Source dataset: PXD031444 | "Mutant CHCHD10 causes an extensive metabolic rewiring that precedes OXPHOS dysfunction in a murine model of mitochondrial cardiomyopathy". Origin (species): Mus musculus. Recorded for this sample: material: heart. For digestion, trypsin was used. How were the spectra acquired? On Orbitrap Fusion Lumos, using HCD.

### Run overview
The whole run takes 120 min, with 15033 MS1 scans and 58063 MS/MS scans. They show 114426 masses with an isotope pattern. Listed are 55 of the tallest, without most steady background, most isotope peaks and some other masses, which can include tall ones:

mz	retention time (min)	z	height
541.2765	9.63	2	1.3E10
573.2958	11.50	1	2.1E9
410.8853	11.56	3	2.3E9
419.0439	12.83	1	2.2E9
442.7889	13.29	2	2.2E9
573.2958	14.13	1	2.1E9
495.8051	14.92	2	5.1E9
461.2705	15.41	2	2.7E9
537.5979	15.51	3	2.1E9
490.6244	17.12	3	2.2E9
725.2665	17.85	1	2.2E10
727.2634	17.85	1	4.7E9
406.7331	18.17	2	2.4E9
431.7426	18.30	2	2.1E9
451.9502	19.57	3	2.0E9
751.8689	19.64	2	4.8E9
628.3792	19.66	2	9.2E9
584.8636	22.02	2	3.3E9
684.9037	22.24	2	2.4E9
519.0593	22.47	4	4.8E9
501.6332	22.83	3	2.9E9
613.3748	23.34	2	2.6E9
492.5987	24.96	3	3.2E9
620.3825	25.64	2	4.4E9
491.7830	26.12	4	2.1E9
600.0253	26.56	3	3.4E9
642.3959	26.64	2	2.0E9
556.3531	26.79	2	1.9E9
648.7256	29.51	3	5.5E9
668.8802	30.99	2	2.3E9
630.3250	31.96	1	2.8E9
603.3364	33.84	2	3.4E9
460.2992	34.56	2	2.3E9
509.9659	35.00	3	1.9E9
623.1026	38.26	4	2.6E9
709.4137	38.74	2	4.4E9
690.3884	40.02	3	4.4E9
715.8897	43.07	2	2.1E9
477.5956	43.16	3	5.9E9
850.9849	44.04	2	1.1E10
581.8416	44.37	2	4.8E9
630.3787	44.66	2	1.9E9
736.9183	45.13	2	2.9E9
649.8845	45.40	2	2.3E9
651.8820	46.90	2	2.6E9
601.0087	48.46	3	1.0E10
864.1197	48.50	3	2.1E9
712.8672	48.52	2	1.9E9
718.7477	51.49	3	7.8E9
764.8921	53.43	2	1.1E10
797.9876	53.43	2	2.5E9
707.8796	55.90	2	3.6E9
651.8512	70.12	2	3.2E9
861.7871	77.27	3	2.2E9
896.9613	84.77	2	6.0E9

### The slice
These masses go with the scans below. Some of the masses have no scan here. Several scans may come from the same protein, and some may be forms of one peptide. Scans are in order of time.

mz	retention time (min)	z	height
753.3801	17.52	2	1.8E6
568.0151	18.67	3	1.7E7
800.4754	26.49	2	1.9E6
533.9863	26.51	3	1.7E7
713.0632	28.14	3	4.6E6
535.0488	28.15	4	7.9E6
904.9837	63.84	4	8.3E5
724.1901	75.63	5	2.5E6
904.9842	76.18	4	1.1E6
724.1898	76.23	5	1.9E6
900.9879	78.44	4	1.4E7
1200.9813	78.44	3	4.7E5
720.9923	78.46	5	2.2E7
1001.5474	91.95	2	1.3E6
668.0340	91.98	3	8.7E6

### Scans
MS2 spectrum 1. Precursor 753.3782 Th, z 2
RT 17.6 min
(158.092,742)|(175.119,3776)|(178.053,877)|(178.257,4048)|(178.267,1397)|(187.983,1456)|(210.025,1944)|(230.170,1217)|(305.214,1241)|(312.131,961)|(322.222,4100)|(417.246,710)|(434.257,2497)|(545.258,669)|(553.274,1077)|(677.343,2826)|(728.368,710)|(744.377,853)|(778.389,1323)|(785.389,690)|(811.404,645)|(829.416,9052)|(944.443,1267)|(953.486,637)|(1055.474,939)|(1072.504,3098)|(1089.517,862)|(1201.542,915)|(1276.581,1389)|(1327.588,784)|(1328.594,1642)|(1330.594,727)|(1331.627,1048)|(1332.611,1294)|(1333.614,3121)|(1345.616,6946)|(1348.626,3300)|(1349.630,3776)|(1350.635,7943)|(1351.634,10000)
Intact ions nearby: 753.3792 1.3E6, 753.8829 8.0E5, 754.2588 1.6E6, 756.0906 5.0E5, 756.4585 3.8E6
Putative peptide: (tmtpro)-EQDTSAH(ox)LER, probability 75%
Source protein: Myosin-6 (Myh6, Q02566) (or a close relative), if the peptide is right
Peak annotations:
175.119 → y1
417.246 → y3
728.368 → y6
829.416 → y7
944.443 → y8
1072.504 → y9
434.257 → b1
677.343 → b3
778.389 → b4
1089.517 → b7
545.258 → b7²⁺
158.092 → y1-NH3
553.274 → y4-NH3
811.404 → y7-H2O
1055.474 → y9-NH3
744.377 → precursor-H2O²⁺
312.131 → int(SAH(ox))
305.214 → cleaved tag

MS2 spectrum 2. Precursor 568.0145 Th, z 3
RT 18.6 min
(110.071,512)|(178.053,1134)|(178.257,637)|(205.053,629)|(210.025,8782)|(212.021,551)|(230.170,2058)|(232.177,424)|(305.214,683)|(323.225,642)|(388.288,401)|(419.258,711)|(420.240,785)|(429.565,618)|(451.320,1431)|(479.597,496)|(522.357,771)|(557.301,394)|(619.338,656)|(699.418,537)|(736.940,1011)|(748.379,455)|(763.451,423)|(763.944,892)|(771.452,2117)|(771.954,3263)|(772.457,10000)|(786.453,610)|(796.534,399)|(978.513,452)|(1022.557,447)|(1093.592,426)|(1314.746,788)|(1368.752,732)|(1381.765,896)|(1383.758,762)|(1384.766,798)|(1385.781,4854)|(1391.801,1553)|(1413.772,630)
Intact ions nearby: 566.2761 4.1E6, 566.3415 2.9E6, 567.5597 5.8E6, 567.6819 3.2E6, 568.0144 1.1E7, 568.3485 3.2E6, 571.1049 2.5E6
Putative peptide: (tmtpro)-NAEEK(tmtpro)AK(tmtpro), probability 90%
Source protein: Myosin-6 (Myh6, Q02566) (or a close relative)
Peak annotations:
451.320 → y1
522.357 → y2
419.258 → b1
619.338 → b3
748.379 → b4
305.214 → cleaved tag

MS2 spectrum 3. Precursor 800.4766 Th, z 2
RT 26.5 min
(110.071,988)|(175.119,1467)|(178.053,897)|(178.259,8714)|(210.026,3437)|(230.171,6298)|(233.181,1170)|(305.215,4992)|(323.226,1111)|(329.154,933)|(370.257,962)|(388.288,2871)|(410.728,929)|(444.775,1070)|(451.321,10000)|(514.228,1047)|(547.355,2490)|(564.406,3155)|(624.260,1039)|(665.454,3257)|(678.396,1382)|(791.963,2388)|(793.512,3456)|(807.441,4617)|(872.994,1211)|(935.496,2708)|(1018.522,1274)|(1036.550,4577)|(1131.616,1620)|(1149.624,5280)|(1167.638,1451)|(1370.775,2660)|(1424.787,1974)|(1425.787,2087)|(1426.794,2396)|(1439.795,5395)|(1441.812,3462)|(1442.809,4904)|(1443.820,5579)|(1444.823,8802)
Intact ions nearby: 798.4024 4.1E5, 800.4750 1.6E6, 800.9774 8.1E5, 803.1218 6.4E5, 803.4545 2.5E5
Putative peptide: K(tmtpro)NMEQTIK(tmtpro), probability 80%; else (tmtpro)-KNMEQTIK(tmtpro), probability 15%
Same sequence; the site is what is uncertain.
Source protein: Myosin-6 (Myh6, Q02566) (or a close relative)
Peak annotations (best match):
451.321 → y1
564.406 → y2
665.454 → y3
793.512 → y4
1167.638 → y7
547.355 → b2
678.396 → b3
807.441 → b4
935.496 → b5
1036.550 → b6
1149.624 → b7
1131.616 → b7-H2O
791.963 → precursor-NH3²⁺
305.215 → cleaved tag

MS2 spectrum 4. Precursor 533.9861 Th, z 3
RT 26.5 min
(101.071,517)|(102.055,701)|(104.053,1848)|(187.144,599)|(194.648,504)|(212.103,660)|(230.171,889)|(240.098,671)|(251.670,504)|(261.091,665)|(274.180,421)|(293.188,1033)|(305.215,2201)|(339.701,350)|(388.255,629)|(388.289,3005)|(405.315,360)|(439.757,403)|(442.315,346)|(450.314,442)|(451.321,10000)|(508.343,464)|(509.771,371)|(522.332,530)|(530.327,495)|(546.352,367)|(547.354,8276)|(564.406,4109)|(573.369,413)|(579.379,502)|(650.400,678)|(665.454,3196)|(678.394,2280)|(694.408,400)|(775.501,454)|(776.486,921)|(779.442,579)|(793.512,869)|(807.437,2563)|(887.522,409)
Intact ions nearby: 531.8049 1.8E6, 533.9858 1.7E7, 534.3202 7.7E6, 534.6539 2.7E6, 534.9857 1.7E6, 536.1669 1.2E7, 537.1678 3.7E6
Putative peptide: K(tmtpro)NMEQTIK(tmtpro), probability 75%; else (tmtpro)-KNMEQTIK(tmtpro), probability 15%
Same sequence; the site is what is uncertain.
Source protein: Myosin-6 (Myh6, Q02566) (or a close relative)
Peak annotations (best match):
451.321 → y1
564.406 → y2
665.454 → y3
793.512 → y4
547.354 → b2
274.180 → b2²⁺
678.394 → b3
339.701 → b3²⁺
807.437 → b4
775.501 → y4-H2O
776.486 → y4-NH3
388.255 → y4-H2O²⁺
530.327 → b2-NH3
509.771 → b6-H2O²⁺
405.315 → a1
650.400 → a3
779.442 → a4
261.091 → int(ME)
101.071 → imm. Q
102.055 → imm. E
104.053 → imm. M
305.215 → cleaved tag

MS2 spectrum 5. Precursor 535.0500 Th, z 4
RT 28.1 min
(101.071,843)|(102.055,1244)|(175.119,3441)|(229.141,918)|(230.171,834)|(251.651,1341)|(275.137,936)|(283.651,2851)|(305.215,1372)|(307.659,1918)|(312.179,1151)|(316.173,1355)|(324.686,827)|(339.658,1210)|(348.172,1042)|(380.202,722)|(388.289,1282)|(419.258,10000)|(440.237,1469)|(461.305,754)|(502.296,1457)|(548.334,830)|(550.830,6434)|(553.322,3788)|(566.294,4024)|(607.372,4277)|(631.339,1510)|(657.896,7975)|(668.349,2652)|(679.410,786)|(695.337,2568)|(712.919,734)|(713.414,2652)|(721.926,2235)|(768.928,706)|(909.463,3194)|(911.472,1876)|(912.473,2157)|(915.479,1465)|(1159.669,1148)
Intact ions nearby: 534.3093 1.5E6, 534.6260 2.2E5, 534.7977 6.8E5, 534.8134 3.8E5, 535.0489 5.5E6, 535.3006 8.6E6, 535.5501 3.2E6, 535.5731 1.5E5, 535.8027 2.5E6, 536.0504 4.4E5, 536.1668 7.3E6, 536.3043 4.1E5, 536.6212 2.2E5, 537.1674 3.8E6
Putative peptide: (tmtpro)-NM(ox)EQTIK(tmtpro)DLQHR, probability 99%
Source protein: Myosin-6 (Myh6, Q02566) (or a close relative)
Peak annotations:
175.119 → y1
312.179 → y2
440.237 → y3
553.322 → y4
668.349 → y5
550.830 → y6²⁺
607.372 → y7²⁺
657.896 → y8²⁺
721.926 → y9²⁺
419.258 → b1
566.294 → b2
695.337 → b3
712.919 → y9-H2O²⁺
713.414 → y9-NH3²⁺
502.296 → b2-CH4SO
631.339 → b3-CH4SO
548.334 → int(K(tmtpro)D)
101.071 → imm. Q
102.055 → imm. E
305.215 → cleaved tag

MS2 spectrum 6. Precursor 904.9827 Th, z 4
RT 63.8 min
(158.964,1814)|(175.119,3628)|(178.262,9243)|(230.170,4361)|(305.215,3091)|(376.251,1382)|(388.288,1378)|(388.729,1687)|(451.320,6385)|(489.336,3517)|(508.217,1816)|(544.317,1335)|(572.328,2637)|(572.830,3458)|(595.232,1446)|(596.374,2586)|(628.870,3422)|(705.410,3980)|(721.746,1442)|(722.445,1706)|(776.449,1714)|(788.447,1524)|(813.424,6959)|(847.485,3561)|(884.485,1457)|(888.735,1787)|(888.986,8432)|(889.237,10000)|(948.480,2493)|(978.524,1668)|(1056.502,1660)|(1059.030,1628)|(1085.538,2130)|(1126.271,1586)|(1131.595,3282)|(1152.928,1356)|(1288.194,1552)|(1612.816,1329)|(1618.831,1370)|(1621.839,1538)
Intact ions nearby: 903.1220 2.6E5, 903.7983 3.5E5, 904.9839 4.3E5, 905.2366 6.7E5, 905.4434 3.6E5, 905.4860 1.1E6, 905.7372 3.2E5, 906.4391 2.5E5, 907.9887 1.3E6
Putative peptide: (tmtpro)-AITDAAMM(ox)AEELK(tmtpro)K(tmtpro)EQDTSAHLER, probability 85%
Source protein: Myosin-6 (Myh6, Q02566) (or a close relative)
Peak annotations:
175.119 → y1
813.424 → y7
1056.502 → y9
721.746 → y13³⁺
376.251 → b1
489.336 → b2
705.410 → b4
776.449 → b5
847.485 → b6
978.524 → b7
1612.816 → y23-NH3²⁺
888.986 → precursor-CH4SO⁴⁺
305.215 → cleaved tag
889.237 → precursor-CH4SO⁴⁺ M+1

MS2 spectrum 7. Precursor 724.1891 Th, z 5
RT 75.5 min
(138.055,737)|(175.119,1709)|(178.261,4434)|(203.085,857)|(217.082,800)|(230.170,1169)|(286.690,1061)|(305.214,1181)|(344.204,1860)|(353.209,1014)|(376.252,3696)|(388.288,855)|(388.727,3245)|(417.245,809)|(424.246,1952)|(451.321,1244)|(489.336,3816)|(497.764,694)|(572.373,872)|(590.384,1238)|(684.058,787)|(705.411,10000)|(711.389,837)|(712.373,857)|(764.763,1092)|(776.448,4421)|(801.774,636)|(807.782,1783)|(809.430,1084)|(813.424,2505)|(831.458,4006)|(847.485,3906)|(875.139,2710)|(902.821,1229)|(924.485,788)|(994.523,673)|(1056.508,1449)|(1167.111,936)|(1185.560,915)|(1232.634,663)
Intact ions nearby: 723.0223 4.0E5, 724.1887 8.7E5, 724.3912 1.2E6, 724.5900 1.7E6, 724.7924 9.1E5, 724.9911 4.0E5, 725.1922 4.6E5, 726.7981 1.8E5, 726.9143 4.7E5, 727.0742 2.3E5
The same neutral mass as scan 6, in a different charge state, but 12 min later. A modification may sit on another residue here, which would move the fragments between the two sites. The peaks in common include scan 6's b1, b2, b4, b5, b6, y1, y7 and y9.
Putative peptide: (tmtpro)-AITDAAM(ox)MAEELK(tmtpro)K(tmtpro)EQDTSAHLER, probability 95%
Source protein: Myosin-6 (Myh6, Q02566) (or a close relative)
Peak annotations:
175.119 → y1
417.245 → y3
712.373 → y6
813.424 → y7
1056.508 → y9
1185.560 → y10
809.430 → y11²⁺
684.058 → y12³⁺
764.763 → y14³⁺
807.782 → y15³⁺
831.458 → y16³⁺
875.139 → y17³⁺
376.252 → b1
489.336 → b2
590.384 → b3
705.411 → b4
776.448 → b5
847.485 → b6
994.523 → b7
572.373 → b3-H2O
711.389 → precursor-CH4SO⁵⁺
203.085 → int(MA)
217.082 → int(TD)
305.214 → cleaved tag

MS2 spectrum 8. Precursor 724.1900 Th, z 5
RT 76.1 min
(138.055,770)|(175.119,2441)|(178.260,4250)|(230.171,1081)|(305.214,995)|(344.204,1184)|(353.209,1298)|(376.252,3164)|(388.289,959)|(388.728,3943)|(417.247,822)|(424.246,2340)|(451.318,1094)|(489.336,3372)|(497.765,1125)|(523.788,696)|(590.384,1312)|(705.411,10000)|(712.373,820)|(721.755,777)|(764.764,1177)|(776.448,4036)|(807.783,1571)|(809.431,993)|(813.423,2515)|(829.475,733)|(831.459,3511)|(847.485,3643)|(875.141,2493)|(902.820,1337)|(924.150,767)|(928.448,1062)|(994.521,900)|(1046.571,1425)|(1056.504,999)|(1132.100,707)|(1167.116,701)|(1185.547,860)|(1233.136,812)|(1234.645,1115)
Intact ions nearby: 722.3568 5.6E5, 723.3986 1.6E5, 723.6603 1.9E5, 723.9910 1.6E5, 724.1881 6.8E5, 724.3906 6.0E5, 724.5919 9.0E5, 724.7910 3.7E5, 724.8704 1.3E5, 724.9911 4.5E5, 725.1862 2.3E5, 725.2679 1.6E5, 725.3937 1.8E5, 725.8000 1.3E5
Same precursor as scan 7. Shared peaks include that scan's y7, y9, y10, y11²⁺, y14³⁺, y15³⁺, y16³⁺ and y17³⁺.
Putative peptide: (tmtpro)-AITDAAM(ox)MAEELK(tmtpro)K(tmtpro)EQDTSAHLER, probability 95%
Source protein: Myosin-6 (Myh6, Q02566) (or a close relative)
Peak annotations:
175.119 → y1
417.247 → y3
712.373 → y6
813.423 → y7
928.448 → y8
1056.504 → y9
1185.547 → y10
809.431 → y11²⁺
721.755 → y13³⁺
764.764 → y14³⁺
807.783 → y15³⁺
831.459 → y16³⁺
875.141 → y17³⁺
924.150 → y18³⁺
376.252 → b1
489.336 → b2
590.384 → b3
705.411 → b4
776.448 → b5
847.485 → b6
994.521 → b7
829.475 → b6-H2O
305.214 → cleaved tag

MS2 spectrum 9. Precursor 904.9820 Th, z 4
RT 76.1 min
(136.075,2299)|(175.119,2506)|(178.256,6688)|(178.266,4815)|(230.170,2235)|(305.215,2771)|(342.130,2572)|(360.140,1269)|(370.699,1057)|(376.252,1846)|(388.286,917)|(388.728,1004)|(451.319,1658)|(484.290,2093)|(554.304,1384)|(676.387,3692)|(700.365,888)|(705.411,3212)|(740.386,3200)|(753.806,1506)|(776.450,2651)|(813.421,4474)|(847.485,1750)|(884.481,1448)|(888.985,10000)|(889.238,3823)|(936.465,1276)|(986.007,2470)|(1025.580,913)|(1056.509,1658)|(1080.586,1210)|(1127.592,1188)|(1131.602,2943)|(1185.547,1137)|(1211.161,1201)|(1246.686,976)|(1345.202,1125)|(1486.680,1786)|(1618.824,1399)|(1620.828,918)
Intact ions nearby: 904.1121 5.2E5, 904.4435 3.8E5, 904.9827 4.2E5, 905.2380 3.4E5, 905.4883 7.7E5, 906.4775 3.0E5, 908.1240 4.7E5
The same precursor as scan 6, but 12 min later. Shared peaks include scan 6's b1, b4, b5, b6, y1, y7 and y9.
Putative peptide: (tmtpro)-AITDAAMM(ox)AEELK(tmtpro)K(tmtpro)EQDTSAHLER, probability 50%; else (tmtpro)-AITDAAM(ox)MAEELK(tmtpro)K(tmtpro)EQDTSAHLER, probability 45%
Same sequence; the site is what is uncertain.
Source protein: Myosin-6 (Myh6, Q02566) (or a close relative)
Peak annotations (best match):
175.119 → y1
554.304 → y4
813.421 → y7
1056.509 → y9
1185.547 → y10
1025.580 → y12²⁺
1211.161 → y15²⁺
1246.686 → y16²⁺
376.252 → b1
705.411 → b4
776.450 → b5
847.485 → b6
888.985 → precursor-CH4SO⁴⁺
305.215 → cleaved tag
889.238 → precursor-CH4SO⁴⁺ M+1

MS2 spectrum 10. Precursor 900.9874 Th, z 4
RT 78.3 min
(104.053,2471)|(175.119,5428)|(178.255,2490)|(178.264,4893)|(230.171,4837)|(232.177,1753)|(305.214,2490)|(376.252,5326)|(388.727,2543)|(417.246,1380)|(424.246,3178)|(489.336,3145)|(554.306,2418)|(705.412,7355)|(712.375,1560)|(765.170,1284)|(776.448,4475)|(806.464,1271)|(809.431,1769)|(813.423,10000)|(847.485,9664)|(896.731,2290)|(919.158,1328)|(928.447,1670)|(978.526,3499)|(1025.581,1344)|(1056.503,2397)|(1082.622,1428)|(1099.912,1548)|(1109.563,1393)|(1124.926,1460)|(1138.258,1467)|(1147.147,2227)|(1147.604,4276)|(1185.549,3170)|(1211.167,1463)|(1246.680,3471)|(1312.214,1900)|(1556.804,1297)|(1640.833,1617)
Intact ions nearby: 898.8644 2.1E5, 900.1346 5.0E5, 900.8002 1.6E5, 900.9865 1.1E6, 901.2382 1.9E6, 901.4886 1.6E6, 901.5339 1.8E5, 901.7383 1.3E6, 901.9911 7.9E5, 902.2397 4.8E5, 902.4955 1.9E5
Compared with scan 6, the neutral mass is about 15.98 Da lighter. The peaks in common include scan 6's b2, b4, b5, b6, b7, y1, y7 and y9.
Putative peptide: (tmtpro)-AITDAAMMAEELK(tmtpro)K(tmtpro)EQDTSAHLER, probability 99%
Source protein: Myosin-6 (Myh6, Q02566) (or a close relative)
Peak annotations:
175.119 → y1
417.246 → y3
554.306 → y4
712.375 → y6
813.423 → y7
928.447 → y8
1056.503 → y9
1185.549 → y10
809.431 → y11²⁺
1025.581 → y12²⁺
1211.167 → y15²⁺
1246.680 → y16²⁺
1312.214 → y17²⁺
1556.804 → y22²⁺
376.252 → b1
489.336 → b2
705.412 → b4
776.448 → b5
847.485 → b6
978.526 → b7
1109.563 → b8
896.731 → precursor-NH3⁴⁺
104.053 → imm. M
305.214 → cleaved tag

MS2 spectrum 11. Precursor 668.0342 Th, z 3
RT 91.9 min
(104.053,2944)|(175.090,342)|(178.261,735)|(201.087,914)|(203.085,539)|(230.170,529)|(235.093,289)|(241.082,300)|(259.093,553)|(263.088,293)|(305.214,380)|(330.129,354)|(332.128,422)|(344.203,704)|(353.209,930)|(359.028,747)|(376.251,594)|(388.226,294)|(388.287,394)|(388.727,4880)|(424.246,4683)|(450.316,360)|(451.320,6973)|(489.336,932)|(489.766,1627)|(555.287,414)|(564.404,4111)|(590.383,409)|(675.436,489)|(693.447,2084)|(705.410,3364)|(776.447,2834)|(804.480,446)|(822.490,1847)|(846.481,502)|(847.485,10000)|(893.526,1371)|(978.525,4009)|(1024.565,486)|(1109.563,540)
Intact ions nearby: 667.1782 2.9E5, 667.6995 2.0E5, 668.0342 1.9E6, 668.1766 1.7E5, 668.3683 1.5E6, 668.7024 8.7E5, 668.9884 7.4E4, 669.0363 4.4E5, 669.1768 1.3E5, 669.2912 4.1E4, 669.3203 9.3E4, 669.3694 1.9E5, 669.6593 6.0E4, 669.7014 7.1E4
Compared with scan 10, this peptide measures about 1598.84 Da lighter. The peaks in common include that scan's b1, b2, b4, b5, b6, b7 and b8.
Putative peptide: (tmtpro)-AITDAAMMAEELK(tmtpro), probability 99%
Source protein: Myosin-6 (Myh6, Q02566) (or a close relative)
Peak annotations:
451.320 → y1
564.404 → y2
693.447 → y3
822.490 → y4
893.526 → y5
1024.565 → y6
376.251 → b1
489.336 → b2
590.383 → b3
705.410 → b4
776.447 → b5
847.485 → b6
978.525 → b7
1109.563 → b8
675.436 → y3-H2O
804.480 → y4-H2O
175.090 → int(AM-CO)
201.087 → int(AE)
203.085 → int(AM)
235.093 → int(MM-CO)
241.082 → int(EE-H2O)
259.093 → int(EE)
263.088 → int(MM)
330.129 → int(AEE)
332.128 → int(MAE)
104.053 → imm. M
305.214 → cleaved tag

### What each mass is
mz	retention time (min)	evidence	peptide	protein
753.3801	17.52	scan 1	(tmtpro)-EQDTSAH(ox)LER (uncertain)	Myh6 (or a close relative), if the peptide is right
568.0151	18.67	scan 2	(tmtpro)-NAEEK(tmtpro)AK(tmtpro)	Myh6 (or a close relative)
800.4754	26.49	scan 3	K(tmtpro)NMEQTIK(tmtpro) (site uncertain)	Myh6 (or a close relative)
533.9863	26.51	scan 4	K(tmtpro)NMEQTIK(tmtpro) (site uncertain)	Myh6 (or a close relative)
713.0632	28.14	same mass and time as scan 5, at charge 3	(tmtpro)-NM(ox)EQTIK(tmtpro)DLQHR	Myh6 (or a close relative)
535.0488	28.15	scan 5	(tmtpro)-NM(ox)EQTIK(tmtpro)DLQHR	Myh6 (or a close relative)
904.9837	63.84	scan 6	(tmtpro)-AITDAAMM(ox)AEELK(tmtpro)K(tmtpro)EQDTSAHLER	Myh6 (or a close relative)
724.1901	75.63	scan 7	(tmtpro)-AITDAAM(ox)MAEELK(tmtpro)K(tmtpro)EQDTSAHLER	Myh6 (or a close relative)
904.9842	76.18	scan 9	(tmtpro)-AITDAAMM(ox)AEELK(tmtpro)K(tmtpro)EQDTSAHLER (site uncertain)	Myh6 (or a close relative)
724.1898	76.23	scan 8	(tmtpro)-AITDAAM(ox)MAEELK(tmtpro)K(tmtpro)EQDTSAHLER	Myh6 (or a close relative)
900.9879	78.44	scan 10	(tmtpro)-AITDAAMMAEELK(tmtpro)K(tmtpro)EQDTSAHLER	Myh6 (or a close relative)
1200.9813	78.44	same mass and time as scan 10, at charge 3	(tmtpro)-AITDAAMMAEELK(tmtpro)K(tmtpro)EQDTSAHLER	Myh6 (or a close relative)
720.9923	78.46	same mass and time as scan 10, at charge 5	(tmtpro)-AITDAAMMAEELK(tmtpro)K(tmtpro)EQDTSAHLER	Myh6 (or a close relative)
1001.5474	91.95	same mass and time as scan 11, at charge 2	(tmtpro)-AITDAAMMAEELK(tmtpro)	Myh6 (or a close relative)
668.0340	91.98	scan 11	(tmtpro)-AITDAAMMAEELK(tmtpro)	Myh6 (or a close relative)

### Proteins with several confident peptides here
- Scans 2, 3, 4, 5, 6, 7, 8, 9, 10 and 11: 5 peptides of Myosin-6 (Myh6, Q02566). These scans cover residues 1752-1758, 1760-1783 and 1786-1798 of its 1938 residues. Each could also come from a close relative. Scan 1 may belong here too.